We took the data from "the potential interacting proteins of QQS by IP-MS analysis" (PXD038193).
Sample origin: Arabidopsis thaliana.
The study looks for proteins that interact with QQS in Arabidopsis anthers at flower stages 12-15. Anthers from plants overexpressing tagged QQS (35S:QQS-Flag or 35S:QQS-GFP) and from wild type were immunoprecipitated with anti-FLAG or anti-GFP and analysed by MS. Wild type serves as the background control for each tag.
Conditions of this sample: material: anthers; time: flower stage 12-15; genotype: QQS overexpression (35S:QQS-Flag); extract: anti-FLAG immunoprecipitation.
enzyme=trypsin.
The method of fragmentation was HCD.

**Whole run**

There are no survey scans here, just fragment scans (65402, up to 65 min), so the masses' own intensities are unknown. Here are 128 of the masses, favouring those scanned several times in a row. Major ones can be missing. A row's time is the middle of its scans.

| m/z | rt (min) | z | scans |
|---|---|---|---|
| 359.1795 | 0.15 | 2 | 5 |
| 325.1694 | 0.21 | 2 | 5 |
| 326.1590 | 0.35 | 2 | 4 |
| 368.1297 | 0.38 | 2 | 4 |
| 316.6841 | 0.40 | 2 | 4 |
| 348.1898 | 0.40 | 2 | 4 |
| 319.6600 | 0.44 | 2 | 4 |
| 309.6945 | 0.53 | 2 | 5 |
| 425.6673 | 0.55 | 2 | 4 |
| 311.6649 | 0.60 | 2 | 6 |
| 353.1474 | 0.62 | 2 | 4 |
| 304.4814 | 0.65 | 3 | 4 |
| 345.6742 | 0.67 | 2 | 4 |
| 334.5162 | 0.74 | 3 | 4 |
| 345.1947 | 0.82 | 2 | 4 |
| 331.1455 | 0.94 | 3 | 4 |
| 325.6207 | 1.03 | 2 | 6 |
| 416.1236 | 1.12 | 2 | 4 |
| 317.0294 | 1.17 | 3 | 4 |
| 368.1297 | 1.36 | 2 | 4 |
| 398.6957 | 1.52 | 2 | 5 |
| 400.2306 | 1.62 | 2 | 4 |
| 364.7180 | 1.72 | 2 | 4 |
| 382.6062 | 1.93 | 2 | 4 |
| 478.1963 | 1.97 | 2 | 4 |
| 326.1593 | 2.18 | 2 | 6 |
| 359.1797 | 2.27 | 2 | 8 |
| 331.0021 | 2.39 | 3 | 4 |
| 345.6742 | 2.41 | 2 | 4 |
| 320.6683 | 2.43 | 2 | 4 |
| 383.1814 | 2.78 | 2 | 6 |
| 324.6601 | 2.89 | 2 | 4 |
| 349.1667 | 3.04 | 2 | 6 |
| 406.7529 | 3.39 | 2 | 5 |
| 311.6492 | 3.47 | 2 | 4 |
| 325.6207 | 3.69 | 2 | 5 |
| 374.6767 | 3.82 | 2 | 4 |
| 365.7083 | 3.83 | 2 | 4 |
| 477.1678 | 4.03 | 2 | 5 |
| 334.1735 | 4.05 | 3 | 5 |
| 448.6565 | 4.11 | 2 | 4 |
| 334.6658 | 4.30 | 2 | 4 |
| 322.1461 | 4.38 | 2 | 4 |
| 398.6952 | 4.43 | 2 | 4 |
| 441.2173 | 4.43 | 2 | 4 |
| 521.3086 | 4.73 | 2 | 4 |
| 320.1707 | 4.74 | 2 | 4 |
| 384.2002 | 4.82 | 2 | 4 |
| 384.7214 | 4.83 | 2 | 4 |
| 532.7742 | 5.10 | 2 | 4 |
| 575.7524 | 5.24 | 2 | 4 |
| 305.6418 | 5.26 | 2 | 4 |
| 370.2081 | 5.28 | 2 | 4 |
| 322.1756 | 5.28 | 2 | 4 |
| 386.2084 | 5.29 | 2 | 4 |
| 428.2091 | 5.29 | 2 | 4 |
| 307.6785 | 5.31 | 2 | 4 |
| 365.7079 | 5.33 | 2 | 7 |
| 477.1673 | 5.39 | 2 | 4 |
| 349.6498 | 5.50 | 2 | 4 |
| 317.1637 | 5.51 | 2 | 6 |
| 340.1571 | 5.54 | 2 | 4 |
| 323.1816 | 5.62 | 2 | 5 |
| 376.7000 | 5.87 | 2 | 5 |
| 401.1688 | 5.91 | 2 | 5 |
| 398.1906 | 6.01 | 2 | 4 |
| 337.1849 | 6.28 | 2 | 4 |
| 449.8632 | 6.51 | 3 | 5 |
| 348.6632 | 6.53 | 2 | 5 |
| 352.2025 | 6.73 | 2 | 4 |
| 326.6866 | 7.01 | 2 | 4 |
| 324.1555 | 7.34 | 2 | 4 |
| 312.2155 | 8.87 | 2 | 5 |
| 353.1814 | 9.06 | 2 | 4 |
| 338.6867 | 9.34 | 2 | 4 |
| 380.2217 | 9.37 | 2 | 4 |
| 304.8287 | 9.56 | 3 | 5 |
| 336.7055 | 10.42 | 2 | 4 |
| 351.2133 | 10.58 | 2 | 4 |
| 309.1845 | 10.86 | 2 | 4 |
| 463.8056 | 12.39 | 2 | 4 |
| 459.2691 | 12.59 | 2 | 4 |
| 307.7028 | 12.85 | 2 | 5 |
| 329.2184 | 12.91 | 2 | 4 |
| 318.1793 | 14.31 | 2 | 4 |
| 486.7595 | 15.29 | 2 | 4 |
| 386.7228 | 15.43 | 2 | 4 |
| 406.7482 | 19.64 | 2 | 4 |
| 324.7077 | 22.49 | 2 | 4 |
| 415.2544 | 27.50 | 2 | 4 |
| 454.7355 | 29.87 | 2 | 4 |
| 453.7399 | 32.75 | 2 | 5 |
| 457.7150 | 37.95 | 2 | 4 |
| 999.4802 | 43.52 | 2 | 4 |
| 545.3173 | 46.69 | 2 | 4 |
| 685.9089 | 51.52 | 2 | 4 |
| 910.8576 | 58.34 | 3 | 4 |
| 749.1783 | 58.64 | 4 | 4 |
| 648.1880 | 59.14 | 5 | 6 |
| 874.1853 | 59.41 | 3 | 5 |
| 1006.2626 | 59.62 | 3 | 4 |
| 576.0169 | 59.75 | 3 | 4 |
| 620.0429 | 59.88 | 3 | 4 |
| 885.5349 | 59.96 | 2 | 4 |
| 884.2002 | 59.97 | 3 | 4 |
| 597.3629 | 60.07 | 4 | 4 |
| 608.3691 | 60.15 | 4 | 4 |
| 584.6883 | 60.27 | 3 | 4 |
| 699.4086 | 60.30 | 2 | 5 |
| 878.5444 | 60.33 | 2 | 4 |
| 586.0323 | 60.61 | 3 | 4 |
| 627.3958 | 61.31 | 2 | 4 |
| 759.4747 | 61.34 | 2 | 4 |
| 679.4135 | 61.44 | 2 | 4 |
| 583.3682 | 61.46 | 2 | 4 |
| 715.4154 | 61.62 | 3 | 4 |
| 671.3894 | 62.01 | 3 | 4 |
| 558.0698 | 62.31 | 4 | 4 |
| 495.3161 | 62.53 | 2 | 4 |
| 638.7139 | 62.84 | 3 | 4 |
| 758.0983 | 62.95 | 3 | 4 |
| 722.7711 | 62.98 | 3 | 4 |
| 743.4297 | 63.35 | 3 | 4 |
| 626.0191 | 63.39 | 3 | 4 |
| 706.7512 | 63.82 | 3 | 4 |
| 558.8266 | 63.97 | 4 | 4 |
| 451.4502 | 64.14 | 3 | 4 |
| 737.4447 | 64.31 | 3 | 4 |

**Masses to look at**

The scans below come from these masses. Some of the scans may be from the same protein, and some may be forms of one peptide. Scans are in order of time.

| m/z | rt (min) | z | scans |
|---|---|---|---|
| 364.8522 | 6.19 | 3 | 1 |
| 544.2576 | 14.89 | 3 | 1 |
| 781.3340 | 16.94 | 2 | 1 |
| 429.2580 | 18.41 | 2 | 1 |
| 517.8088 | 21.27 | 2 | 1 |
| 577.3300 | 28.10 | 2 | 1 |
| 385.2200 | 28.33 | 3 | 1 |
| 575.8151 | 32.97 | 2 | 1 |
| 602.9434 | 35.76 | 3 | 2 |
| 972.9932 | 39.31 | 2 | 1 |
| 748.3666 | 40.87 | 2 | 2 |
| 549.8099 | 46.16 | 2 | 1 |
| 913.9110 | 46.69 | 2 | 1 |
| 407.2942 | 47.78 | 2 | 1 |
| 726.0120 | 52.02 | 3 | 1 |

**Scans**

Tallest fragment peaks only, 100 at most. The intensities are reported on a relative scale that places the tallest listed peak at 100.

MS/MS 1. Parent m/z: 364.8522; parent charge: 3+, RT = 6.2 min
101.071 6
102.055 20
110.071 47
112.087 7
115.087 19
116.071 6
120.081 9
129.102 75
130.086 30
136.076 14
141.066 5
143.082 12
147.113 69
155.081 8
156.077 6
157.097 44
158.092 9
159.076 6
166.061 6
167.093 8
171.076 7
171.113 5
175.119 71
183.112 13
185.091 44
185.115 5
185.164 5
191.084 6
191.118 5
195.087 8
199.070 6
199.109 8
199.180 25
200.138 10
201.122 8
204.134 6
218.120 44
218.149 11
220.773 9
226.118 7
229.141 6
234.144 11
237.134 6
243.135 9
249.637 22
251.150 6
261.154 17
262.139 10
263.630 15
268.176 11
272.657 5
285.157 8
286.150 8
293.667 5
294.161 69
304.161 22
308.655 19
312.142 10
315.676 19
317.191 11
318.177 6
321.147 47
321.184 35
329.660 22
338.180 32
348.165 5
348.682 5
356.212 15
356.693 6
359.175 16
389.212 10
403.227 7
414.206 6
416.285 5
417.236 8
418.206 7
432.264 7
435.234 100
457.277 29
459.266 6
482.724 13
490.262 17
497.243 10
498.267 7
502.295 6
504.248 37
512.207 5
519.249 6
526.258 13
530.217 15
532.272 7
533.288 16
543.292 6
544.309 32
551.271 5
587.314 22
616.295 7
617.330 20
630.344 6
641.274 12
What each peak is:
102.055 → E immonium
112.087 → R-NH3 immonium
136.076 → Y immonium
158.092 → y1-NH3
175.119 → y1
199.109 → b3-NH3++
218.120 → y3++
263.630 → b4-NH3++
268.176 → b2-NH3
321.147 → b5-NH3++
329.660 → b5++
338.180 → y2
359.175 → parent-NH3+++
418.206 → y3-NH3
435.234 → y3
482.724 → y7++
526.258 → b4-NH3
530.217 → int. REED
543.292 → b4
ID: KREEDPYR - high, 98%
Protein: Phytyl ester synthase 1, chloroplastic (PES1, Q9ZVN2)

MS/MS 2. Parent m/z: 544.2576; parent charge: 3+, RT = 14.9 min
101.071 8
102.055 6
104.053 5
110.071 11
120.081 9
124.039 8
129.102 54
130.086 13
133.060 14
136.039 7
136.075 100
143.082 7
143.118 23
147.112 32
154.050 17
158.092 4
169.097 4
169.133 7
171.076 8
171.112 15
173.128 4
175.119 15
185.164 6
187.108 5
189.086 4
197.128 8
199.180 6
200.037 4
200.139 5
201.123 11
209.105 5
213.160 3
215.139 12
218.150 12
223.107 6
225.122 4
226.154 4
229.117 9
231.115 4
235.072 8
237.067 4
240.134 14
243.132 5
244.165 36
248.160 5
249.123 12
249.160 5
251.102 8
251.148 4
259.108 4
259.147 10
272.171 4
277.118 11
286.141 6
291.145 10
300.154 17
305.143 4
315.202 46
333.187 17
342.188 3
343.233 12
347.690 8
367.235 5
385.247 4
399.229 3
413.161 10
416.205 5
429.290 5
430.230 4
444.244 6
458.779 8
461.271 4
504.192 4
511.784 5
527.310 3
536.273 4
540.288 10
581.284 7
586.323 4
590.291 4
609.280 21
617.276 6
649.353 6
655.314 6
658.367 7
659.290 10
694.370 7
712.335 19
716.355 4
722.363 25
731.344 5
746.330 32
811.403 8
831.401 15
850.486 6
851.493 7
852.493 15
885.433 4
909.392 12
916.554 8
What each peak is:
104.053 → M immonium
110.071 → H immonium
129.102 → y1-H2O
130.086 → y1-NH3
136.075 → Y immonium
147.112 → y1
200.139 → y2-H2O
201.123 → y2-NH3
218.150 → y2
305.143 → b6++
315.202 → y3
413.161 → b4
430.230 → y4
581.284 → a6
609.280 → b6
658.367 → b7-CH4SO
694.370 → a7
722.363 → b7
746.330 → y7
885.433 → b8
909.392 → y8
ID: GM(+15.99)AHPVLYSDNDPAK - high, 99%
Protein: Phytyl ester synthase 1, chloroplastic (PES1, Q9ZVN2)

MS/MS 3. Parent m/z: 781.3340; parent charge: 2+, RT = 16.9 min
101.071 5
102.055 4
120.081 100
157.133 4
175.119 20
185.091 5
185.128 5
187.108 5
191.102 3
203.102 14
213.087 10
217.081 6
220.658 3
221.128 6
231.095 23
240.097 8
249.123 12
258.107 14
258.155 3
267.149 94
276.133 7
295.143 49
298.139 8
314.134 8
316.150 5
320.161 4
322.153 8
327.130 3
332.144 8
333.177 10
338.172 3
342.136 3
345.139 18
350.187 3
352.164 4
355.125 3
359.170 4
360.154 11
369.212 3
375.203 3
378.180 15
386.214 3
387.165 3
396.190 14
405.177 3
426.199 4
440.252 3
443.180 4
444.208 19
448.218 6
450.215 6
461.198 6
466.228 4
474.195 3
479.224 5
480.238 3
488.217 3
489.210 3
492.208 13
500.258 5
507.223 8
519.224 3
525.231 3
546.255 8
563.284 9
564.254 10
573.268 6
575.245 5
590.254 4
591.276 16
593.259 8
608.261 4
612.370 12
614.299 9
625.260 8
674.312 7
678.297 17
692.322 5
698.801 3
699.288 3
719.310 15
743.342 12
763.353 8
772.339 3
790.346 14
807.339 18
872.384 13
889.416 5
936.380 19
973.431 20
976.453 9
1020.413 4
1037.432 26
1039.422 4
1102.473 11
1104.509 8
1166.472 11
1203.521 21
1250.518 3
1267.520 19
What each peak is:
101.071 → Q immonium
102.055 → E immonium
120.081 → F immonium
175.119 → y1
203.102 → int. TE-CO
213.087 → int. TE-H2O
221.128 → int. FT-CO
231.095 → int. TE
249.123 → int. FT
258.155 → y2-CH4SO
267.149 → a2
295.143 → b2
314.134 → int. TET-H2O
322.153 → y2
332.144 → int. TET
378.180 → b3-H2O
386.214 → y3-CH4SO
396.190 → b3
450.215 → y3
500.258 → y4-CH4SO
507.223 → b4-H2O
525.231 → b4
564.254 → y4
614.299 → y5-CH4SO
625.260 → y10-H2O++
678.297 → y5
699.288 → y11-NH3++
743.342 → y6-CH4SO
807.339 → y6
872.384 → y7-CH4SO
936.380 → y7
973.431 → y8-CH4SO
1037.432 → y8
1102.473 → y9-CH4SO
1166.472 → y9
1203.521 → y10-CH4SO
1267.520 → y10
ID: FFTETEENNQM(+15.99)R - high, 99%
Protein: Phytochrome-associated serine/threonine-protein phosphatase 1 (FYPP1, Q9SX52) (or a close relative)
Another precursor seems to contribute: AITTAQSVAPTAC(+57.02)DR/2 at m/z 781.39, with b2 185.128, y6 719.310, y7 790.346, y8 889.416, y9 976.453, y10 1104.509

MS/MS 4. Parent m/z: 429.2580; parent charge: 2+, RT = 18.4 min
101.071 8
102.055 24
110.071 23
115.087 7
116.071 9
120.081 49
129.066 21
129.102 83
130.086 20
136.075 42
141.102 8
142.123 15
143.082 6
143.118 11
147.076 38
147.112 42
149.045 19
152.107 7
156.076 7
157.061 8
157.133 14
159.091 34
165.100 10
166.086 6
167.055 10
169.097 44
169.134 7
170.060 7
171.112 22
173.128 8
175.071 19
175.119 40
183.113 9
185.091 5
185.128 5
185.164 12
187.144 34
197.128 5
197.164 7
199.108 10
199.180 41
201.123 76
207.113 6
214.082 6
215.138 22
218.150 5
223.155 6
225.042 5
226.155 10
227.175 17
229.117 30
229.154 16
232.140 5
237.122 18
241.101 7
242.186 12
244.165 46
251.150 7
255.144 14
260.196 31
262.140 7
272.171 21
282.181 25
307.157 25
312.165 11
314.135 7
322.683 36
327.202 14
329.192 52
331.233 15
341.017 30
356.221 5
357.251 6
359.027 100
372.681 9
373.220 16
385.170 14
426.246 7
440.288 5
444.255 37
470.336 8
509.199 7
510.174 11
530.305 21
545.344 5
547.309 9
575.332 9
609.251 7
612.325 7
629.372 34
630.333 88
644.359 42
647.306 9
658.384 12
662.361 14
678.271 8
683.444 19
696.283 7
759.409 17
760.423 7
What each peak is:
129.102 → y1-H2O
130.086 → y1-NH3
147.076 → a2
147.112 → y1
157.061 → b2-H2O
175.071 → b2
214.082 → b3-H2O
226.155 → y2-H2O
244.165 → y2
357.251 → y3
470.336 → y4
683.444 → y7
ID: SSGGVLLPK - medium, 80%
Protein: 10 kDa chaperonin 2, chloroplastic (CPN10-2, O80504) (or a close relative), if the peptide is right

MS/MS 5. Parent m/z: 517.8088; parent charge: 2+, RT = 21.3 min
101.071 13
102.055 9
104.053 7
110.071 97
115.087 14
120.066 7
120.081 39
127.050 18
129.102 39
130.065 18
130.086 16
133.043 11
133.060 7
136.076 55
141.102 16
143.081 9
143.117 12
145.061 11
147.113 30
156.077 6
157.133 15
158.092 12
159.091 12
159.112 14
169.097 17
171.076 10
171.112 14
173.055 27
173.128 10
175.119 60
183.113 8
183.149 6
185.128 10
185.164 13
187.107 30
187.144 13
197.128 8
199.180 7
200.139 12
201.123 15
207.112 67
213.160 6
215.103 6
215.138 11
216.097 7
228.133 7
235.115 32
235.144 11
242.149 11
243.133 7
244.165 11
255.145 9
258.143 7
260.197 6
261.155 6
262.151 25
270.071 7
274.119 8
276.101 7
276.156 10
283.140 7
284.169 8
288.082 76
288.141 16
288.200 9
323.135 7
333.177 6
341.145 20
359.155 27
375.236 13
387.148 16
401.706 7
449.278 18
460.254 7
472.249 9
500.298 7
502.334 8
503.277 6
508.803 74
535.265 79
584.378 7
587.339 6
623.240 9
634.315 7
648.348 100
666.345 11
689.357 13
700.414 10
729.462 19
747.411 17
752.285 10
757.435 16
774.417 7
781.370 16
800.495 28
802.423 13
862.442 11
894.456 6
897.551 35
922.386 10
What each peak is:
110.071 → H immonium
158.092 → y1-NH3
175.119 → y1
235.115 → b2
258.143 → b5-H2O++
283.140 → int. PAN
288.141 → b3-H2O
288.200 → y2
449.278 → y8++
502.334 → y4
508.803 → parent-H2O++
729.462 → y6
747.411 → b7
800.495 → y7
897.551 → y8
ID: HPANITLLR - high, 99%
Protein: Phytochrome-associated serine/threonine-protein phosphatase 1 (FYPP1, Q9SX52)

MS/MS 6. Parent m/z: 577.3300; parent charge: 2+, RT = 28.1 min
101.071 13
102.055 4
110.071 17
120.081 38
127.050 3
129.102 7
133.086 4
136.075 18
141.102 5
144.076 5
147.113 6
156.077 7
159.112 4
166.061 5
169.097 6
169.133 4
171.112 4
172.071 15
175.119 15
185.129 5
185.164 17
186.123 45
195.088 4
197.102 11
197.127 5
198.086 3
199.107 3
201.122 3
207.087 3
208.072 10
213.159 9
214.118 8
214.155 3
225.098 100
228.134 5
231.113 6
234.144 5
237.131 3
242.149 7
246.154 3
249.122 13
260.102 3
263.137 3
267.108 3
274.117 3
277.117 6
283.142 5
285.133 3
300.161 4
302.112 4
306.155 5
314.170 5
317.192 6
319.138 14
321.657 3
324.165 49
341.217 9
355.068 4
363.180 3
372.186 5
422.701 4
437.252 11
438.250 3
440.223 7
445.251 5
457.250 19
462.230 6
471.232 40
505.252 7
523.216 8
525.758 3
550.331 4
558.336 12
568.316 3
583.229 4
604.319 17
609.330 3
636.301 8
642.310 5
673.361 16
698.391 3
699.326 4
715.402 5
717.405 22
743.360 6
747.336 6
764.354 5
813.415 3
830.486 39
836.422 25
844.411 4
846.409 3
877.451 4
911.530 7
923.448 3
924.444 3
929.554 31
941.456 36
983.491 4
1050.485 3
What each peak is:
110.071 → H immonium
120.081 → F immonium
175.119 → y1
197.102 → a2
207.087 → b2-H2O
225.098 → b2
246.154 → y2
306.155 → b3-H2O
324.165 → b3
437.252 → b4
440.223 → y5-NH3
457.250 → y5
550.331 → b5
568.316 → parent-H2O++
604.319 → y6
717.405 → y7
830.486 → y8
929.554 → y9
ID: SHVLLFPGGAR - high, 99%
Protein: Phytyl ester synthase 1, chloroplastic (PES1, Q9ZVN2)
Another precursor seems to contribute: NGFYDLQAAR/2 at m/z 577.78, with b2 172.071, y3 317.192, b3 319.138, y4 445.251, y5 558.336, y6 673.361, y7 836.422, y8 983.491

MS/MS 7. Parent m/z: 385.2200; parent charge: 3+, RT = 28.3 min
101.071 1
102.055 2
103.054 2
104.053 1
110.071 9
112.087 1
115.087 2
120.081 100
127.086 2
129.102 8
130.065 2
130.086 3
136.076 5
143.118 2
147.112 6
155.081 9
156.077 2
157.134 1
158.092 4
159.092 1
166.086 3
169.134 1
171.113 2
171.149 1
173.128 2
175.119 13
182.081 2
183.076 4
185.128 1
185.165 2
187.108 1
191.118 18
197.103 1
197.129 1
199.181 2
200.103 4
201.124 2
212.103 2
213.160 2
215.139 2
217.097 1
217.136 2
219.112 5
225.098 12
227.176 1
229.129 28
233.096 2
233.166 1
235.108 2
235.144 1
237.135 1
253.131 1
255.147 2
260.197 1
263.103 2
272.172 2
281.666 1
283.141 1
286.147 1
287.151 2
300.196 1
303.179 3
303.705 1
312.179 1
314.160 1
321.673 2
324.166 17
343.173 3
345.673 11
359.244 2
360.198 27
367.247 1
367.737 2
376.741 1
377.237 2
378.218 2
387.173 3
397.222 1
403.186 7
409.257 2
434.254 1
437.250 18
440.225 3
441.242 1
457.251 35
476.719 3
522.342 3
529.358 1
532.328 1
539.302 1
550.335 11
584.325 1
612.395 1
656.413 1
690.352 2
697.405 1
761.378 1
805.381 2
The same neutral mass as scan 6, in a different charge state and at about the same time. Shared peaks include that scan's b2, b3, b4, b5, y1 and y5.
What each peak is:
110.071 → H immonium
112.087 → R-NH3 immonium
120.081 → F immonium
127.086 → int. PG-CO
155.081 → int. PG
158.092 → y1-NH3
175.119 → y1
185.165 → int. VL-CO
197.103 → a2
199.181 → int. LL-CO
212.103 → int. PGG
213.160 → int. VL
225.098 → b2
227.176 → int. LL
229.129 → y5++
237.135 → int. HV
283.141 → int. PGGA
303.179 → y3
324.166 → b3
343.173 → y4-NH3
360.198 → y4
409.257 → a4
437.250 → b4
440.225 → y5-NH3
457.251 → y5
522.342 → a5
532.328 → b5-H2O
550.335 → b5
697.405 → b6
ID: SHVLLFPGGAR - high, 99%
Protein: Phytyl ester synthase 1, chloroplastic (PES1, Q9ZVN2)

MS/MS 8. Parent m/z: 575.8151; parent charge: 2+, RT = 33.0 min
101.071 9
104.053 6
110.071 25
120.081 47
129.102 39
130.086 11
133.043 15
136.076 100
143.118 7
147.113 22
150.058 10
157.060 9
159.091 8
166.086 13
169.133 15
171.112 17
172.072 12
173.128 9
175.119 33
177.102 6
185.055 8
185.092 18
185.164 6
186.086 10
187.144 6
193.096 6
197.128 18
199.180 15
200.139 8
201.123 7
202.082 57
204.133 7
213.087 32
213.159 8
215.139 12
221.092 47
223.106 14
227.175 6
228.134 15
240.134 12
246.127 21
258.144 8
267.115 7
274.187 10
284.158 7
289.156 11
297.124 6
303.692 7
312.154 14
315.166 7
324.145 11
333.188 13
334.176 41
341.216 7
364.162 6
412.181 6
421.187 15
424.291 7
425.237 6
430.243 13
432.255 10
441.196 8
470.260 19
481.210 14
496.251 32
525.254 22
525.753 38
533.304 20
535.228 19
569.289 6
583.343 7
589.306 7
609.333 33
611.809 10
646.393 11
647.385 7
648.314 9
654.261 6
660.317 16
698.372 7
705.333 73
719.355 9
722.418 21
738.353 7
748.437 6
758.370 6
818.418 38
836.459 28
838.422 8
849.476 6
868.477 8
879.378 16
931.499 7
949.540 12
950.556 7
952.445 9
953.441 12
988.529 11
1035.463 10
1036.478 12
What each peak is:
136.076 → Y immonium
175.119 → y1
185.055 → b2-NH3
202.082 → b2
315.166 → b3
333.188 → y3
341.216 → int. LNL
412.181 → b4-NH3
496.251 → y4
609.333 → y5
722.418 → y6
836.459 → y7
949.540 → y8
ID: SNLNLLYSAR - high, 99%
Protein: Glucose-6-phosphate 1-dehydrogenase 2, chloroplastic (G6PD2, Q9FY99) (or a close relative)

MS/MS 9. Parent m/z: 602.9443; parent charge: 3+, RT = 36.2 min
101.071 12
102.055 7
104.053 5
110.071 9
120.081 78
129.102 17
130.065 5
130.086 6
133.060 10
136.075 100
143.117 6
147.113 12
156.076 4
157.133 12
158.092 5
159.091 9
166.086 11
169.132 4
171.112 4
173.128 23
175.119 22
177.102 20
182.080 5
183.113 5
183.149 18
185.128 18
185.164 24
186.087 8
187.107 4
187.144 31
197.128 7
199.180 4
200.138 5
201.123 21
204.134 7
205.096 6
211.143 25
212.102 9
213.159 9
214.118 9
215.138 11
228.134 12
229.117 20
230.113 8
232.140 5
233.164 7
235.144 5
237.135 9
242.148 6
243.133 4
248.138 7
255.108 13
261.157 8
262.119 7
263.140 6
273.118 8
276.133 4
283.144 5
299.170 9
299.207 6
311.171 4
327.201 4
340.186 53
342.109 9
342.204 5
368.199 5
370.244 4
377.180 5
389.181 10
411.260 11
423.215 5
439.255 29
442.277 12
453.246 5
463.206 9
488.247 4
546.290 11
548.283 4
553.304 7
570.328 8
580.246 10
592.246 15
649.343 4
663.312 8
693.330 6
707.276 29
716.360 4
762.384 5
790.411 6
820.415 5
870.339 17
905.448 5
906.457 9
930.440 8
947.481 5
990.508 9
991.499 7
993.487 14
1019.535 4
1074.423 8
What each peak is:
101.071 → a1
102.055 → E immonium
120.081 → F immonium
136.075 → Y immonium
158.092 → y1-NH3
175.119 → y1
242.148 → b2
453.246 → b4-H2O
463.206 → y3
553.304 → b5-NH3
570.328 → b5
592.246 → y4
707.276 → y5
716.360 → b6-NH3
790.411 → b7
870.339 → y6
1074.423 → y8
ID: QLTQVYGFYDEC(+57.02)QR - high, 99%
Protein: Phytochrome-associated serine/threonine-protein phosphatase 1 (FYPP1, Q9SX52) (or a close relative)

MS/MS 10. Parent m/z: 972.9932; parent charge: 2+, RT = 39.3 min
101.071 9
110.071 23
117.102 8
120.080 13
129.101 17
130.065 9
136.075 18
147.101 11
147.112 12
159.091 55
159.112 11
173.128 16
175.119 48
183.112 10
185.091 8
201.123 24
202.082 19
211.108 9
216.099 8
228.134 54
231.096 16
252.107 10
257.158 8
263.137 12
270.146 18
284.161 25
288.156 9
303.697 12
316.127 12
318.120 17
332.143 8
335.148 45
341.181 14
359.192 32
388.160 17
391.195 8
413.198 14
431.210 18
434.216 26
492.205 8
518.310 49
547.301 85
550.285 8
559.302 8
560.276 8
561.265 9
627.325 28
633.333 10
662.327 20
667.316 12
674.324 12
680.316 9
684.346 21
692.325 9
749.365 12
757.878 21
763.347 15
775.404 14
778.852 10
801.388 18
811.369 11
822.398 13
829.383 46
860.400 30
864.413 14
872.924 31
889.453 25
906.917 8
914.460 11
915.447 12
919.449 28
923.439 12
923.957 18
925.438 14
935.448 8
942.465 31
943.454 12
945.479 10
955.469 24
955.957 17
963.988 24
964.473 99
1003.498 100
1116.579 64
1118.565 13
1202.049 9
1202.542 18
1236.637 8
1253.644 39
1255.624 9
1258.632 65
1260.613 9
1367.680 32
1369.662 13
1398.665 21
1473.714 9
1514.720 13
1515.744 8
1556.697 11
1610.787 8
What each peak is:
110.071 → H immonium
120.080 → F immonium
173.128 → a2
175.119 → y1
183.112 → b2-H2O
201.123 → b2
228.134 → int. IN
231.096 → int. TE
252.107 → int. NH
284.161 → b3-H2O
318.120 → y2-NH3
332.143 → int. TTE
335.148 → y2
413.198 → b4-H2O
431.210 → b4
434.216 → y3
492.205 → int. TEFN
547.301 → y4
550.285 → y9-NH3++
560.276 → b5-H2O
627.325 → y10++
662.327 → y5
684.346 → y11++
692.325 → b6
749.365 → y12-NH3++
757.878 → y12++
775.404 → y6
801.388 → a7
811.369 → b7-H2O
822.398 → y13++
829.383 → b7
864.413 → y14-NH3++
872.924 → y14++
889.453 → y7
923.439 → y15++
925.438 → b8-NH3
942.465 → b8
964.473 → parent-NH3++
1003.498 → y8
1116.579 → y9
1253.644 → y10
1367.680 → y11
1398.665 → b12
ID: VTTEFNHINNLDLVC(+57.02)R - fairly high, 90%
Protein: Phytochrome-associated serine/threonine-protein phosphatase 1 (FYPP1, Q9SX52)

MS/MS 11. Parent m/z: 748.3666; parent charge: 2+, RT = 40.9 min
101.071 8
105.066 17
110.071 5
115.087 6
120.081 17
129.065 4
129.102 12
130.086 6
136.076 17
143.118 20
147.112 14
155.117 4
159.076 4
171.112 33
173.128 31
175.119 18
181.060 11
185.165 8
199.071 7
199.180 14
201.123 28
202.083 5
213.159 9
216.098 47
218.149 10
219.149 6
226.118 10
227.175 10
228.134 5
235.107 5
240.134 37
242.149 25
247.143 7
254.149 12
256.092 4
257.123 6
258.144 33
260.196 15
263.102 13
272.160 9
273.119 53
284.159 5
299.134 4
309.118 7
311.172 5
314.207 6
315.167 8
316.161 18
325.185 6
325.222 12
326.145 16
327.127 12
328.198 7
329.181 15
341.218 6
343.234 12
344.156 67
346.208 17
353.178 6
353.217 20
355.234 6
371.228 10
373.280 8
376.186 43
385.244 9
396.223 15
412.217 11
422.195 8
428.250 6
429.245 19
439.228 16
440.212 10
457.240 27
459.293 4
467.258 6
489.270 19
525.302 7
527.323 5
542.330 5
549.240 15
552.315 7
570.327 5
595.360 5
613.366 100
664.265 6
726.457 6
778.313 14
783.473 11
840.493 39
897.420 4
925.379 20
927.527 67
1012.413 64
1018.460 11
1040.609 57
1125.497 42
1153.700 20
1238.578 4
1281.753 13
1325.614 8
What each peak is:
120.081 → F immonium
143.118 → a2
171.112 → b2
175.119 → y1
240.134 → b3-H2O
254.149 → int. ASI-H2O
258.144 → b3
272.160 → int. ASI
314.207 → int. SIL
343.234 → a4
353.217 → b4-H2O
371.228 → b4
385.244 → int. ASIL
549.240 → y4
664.265 → y5
778.313 → y6
925.379 → y7
1012.413 → y8
1125.497 → y9
1238.578 → y10
1325.614 → y11
ID: VASILSFNDNMER - high, 99%
Protein: Phytochrome-associated serine/threonine-protein phosphatase 1 (FYPP1, Q9SX52) (or a close relative)

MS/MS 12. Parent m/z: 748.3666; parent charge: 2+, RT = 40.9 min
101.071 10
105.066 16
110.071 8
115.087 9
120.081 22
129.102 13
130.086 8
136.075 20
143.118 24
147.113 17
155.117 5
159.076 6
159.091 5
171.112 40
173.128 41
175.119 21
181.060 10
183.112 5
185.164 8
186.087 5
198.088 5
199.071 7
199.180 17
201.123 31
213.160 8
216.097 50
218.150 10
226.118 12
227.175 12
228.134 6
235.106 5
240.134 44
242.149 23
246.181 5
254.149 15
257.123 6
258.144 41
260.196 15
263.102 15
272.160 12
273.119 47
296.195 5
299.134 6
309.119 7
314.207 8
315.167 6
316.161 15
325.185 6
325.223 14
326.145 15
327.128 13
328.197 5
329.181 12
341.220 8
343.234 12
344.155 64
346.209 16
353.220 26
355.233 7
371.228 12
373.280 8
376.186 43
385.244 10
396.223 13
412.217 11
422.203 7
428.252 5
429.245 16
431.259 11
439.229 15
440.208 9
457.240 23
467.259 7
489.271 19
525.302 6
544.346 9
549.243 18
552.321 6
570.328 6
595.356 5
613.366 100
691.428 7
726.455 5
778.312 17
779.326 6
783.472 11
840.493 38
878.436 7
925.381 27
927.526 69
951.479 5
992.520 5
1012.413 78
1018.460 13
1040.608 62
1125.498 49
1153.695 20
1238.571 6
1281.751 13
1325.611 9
The same precursor as scan 11 and at about the same time. The peaks in common include scan 11's y1, y4, y6, y7, y8, y9, y10 and y11.
What each peak is:
120.081 → F immonium
143.118 → a2
171.112 → b2
175.119 → y1
240.134 → b3-H2O
254.149 → int. ASI-H2O
258.144 → b3
272.160 → int. ASI
296.195 → int. SIL-H2O
314.207 → int. SIL
343.234 → a4
353.220 → b4-H2O
371.228 → b4
385.244 → int. ASIL
549.243 → y4
778.312 → y6
925.381 → y7
1012.413 → y8
1125.498 → y9
1238.571 → y10
1325.611 → y11
ID: VASILSFNDNMER - high, 99%
Protein: Phytochrome-associated serine/threonine-protein phosphatase 1 (FYPP1, Q9SX52) (or a close relative)

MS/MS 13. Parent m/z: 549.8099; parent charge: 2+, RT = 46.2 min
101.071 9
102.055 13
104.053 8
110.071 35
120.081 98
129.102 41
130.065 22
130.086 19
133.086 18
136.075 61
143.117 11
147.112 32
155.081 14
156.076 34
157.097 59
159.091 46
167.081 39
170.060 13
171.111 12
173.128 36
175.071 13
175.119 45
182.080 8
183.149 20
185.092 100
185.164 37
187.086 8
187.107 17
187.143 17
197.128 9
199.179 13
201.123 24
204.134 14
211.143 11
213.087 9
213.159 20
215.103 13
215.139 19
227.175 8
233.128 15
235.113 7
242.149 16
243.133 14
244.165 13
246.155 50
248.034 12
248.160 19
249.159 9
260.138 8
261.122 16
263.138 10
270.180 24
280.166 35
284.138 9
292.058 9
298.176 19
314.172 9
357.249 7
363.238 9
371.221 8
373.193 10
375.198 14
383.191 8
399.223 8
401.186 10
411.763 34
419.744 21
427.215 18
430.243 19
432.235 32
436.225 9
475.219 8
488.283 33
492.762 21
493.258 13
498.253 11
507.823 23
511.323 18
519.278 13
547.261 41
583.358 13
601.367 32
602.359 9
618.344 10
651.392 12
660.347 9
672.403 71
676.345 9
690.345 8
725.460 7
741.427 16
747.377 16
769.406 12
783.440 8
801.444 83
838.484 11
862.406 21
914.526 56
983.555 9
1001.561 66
What each peak is:
102.055 → E immonium
157.097 → a2
167.081 → b2-H2O
175.119 → y1
185.092 → b2
246.155 → y2
270.180 → a3
280.166 → b3-H2O
298.176 → b3
314.172 → int. IEA
375.198 → y3
399.223 → a4
427.215 → b4
488.283 → y4
498.253 → b5
583.358 → y5-H2O
601.367 → y5
672.403 → y6
783.440 → y7-H2O
801.444 → y7
914.526 → y8
983.555 → y9-H2O
1001.561 → y9
ID: PSIEAILEAR - high, 99%
Protein: Uncharacterized protein At5g50100, chloroplastic (At5g50100, Q8W485)

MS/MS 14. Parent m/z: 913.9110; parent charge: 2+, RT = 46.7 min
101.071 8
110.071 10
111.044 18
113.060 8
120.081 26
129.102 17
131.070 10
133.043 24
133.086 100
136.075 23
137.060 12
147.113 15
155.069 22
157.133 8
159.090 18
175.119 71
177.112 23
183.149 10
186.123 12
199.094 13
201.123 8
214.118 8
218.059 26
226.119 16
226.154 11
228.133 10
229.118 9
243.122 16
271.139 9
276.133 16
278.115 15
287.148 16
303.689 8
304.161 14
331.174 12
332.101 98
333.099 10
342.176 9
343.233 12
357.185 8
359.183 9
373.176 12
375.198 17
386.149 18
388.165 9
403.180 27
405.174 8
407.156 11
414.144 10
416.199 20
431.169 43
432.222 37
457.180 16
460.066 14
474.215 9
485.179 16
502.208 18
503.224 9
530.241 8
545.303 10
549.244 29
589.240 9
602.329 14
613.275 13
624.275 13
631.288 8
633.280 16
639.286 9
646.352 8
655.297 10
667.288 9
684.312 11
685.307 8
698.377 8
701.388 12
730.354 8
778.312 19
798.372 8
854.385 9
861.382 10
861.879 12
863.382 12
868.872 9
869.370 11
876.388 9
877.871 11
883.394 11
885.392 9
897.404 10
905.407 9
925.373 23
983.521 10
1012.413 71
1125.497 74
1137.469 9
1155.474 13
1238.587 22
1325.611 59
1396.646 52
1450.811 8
Relative to scan 11, the neutral mass is about 331.09 Da heavier. The peaks in common include scan 11's y1, y4, y6, y7, y8, y9, y10 and y11. Shifted by that mass: that scan's b2 to 502.208 (b5 here), b3 to 589.240 (b6 here).
What each peak is:
120.081 → F immonium
133.043 → a1
175.119 → y1
186.123 → int. NV-CO
201.123 → int. SI
214.118 → int. NV
218.059 → b2
271.139 → int. GNV
304.161 → y2
332.101 → b3
342.176 → int. GNVA
414.144 → b4-NH3
431.169 → b4
474.215 → a5
485.179 → b5-NH3
502.208 → b5
549.244 → y4
589.240 → b6
684.312 → b7-H2O
778.312 → y6
798.372 → b8-NH3
925.373 → y7
1012.413 → y8
1125.497 → y9
1238.587 → y10
1325.611 → y11
1396.646 → y12
ID: C(+57.02)GNVASILSFNDNMER - high, 99%
Protein: Phytochrome-associated serine/threonine-protein phosphatase 1 (FYPP1, Q9SX52) (or a close relative)

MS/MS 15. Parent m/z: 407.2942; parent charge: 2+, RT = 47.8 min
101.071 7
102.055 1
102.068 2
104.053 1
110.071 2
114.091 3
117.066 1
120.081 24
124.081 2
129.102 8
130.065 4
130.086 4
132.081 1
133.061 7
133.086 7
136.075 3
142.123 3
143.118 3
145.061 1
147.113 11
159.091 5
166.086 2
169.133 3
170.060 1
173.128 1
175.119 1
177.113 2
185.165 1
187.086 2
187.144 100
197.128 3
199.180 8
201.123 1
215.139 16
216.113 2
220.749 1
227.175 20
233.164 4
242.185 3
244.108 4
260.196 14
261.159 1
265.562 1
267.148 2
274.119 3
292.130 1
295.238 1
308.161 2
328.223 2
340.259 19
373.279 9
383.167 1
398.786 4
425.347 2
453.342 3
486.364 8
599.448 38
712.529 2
What each peak is:
129.102 → y1-H2O
130.086 → y1-NH3
147.113 → y1
187.144 → a2
197.128 → b2-H2O
199.180 → int. IL-CO
215.139 → b2
227.175 → int. IL
242.185 → y2-H2O
260.196 → y2
328.223 → b3
340.259 → int. ILL
373.279 → y3
453.342 → int. ILLL
486.364 → y4
599.448 → y5
712.529 → y6
ID: TILLLLK - low, 45%; or TLLLLIK - low, 45%
I/L variants: identical fragment masses.
Protein: Phytochrome-associated serine/threonine-protein phosphatase 1 (FYPP1, Q9SX52) (or a close relative)

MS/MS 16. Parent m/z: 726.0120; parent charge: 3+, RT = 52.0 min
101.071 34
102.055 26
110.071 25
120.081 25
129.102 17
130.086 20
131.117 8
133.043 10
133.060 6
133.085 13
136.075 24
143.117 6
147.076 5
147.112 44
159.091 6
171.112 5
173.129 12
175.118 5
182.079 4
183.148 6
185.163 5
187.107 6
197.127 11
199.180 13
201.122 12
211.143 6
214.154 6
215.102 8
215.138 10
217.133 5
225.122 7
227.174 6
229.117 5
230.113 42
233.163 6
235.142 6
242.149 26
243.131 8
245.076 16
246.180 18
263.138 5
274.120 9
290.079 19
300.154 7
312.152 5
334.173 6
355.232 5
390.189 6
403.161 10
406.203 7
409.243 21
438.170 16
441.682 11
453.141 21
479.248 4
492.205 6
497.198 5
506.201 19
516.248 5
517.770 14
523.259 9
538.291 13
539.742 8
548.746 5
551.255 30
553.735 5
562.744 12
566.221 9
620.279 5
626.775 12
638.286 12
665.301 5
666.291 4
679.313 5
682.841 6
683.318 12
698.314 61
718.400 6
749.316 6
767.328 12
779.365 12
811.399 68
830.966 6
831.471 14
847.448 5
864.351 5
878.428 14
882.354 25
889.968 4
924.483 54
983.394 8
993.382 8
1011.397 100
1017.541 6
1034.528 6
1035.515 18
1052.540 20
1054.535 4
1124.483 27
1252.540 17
What each peak is:
101.071 → Q immonium
102.055 → E immonium
110.071 → H immonium
129.102 → y1-H2O
130.086 → y1-NH3
133.043 → C(cam) immonium
136.075 → Y immonium
147.112 → y1
173.129 → int. LS-CO
199.180 → int. LL-CO
201.122 → int. LS
214.154 → int. LQ-CO
215.138 → int. EL-CO
225.122 → int. EL-H2O
227.174 → int. LL
235.142 → int. YV-CO
242.149 → int. LQ
243.131 → int. EL
245.076 → int. ED
246.180 → y2
263.138 → int. YV
274.120 → int. LC(+57.02)
290.079 → int. C(+57.02)E
355.232 → int. LQL
403.161 → int. LC(+57.02)E
406.203 → y6++
409.243 → y3
438.170 → b4
441.682 → b8++
453.141 → int. C(+57.02)EY
497.198 → b9-H2O++
506.201 → b9++
516.248 → int. LLC(+57.02)E
517.770 → y8-H2O++
523.259 → a5
538.291 → y4
551.255 → b5
553.735 → b10-H2O++
562.744 → b10++
620.279 → b6-H2O
626.775 → b11++
638.286 → b6
683.318 → b12++
698.314 → y5
749.316 → b7-H2O
767.328 → b7
811.399 → y6
864.351 → b8-H2O
882.354 → b8
924.483 → y7
993.382 → b9-H2O
1011.397 → b9
1034.528 → y8-H2O
1035.515 → y8-NH3
1052.540 → y8
1124.483 → b10
1252.540 → b11
ID: DGQHLSEDELQLLC(+57.02)EYVK - high, 99%
Protein: Phytochrome-associated serine/threonine-protein phosphatase 1 (FYPP1, Q9SX52) (or a close relative)

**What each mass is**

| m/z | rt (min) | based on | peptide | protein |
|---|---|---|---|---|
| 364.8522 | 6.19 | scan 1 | KREEDPYR | PES1 |
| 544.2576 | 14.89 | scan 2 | GM(+15.99)AHPVLYSDNDPAK | PES1 |
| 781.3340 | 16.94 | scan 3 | FFTETEENNQM(+15.99)R | FYPP1 (or a close relative) |
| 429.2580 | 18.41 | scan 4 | SSGGVLLPK (uncertain) | CPN10-2 (or a close relative), if the peptide is right |
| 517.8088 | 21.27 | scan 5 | HPANITLLR | FYPP1 |
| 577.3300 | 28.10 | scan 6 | SHVLLFPGGAR | PES1 |
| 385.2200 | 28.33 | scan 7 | SHVLLFPGGAR | PES1 |
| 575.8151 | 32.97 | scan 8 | SNLNLLYSAR | G6PD2 (or a close relative) |
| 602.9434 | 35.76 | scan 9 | QLTQVYGFYDEC(+57.02)QR | FYPP1 (or a close relative) |
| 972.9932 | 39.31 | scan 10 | VTTEFNHINNLDLVC(+57.02)R | FYPP1 |
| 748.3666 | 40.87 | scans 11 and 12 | VASILSFNDNMER | FYPP1 (or a close relative) |
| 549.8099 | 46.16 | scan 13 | PSIEAILEAR | At5g50100 |
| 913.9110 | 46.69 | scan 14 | C(+57.02)GNVASILSFNDNMER | FYPP1 (or a close relative) |
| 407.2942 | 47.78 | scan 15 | TILLLLK (I or L uncertain) | FYPP1 (or a close relative) |
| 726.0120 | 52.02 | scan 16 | DGQHLSEDELQLLC(+57.02)EYVK | FYPP1 (or a close relative) |

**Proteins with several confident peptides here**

- Scans 1, 2, 6 and 7: 3 peptides of Phytyl ester synthase 1, chloroplastic (PES1, Q9ZVN2). These scans cover residues 477-491, 520-530 and 674-681 of its 704 residues.
- Scans 3, 5, 9, 10, 11, 12, 14, 15 and 16: 8 peptides of Phytochrome-associated serine/threonine-protein phosphatase 1 (FYPP1, Q9SX52). These scans cover residues 12-29, 91-97, 100-108, 115-128, 217-232, 263-278 and 282-293 of its 303 residues. 6 of the peptides could also come from a close relative.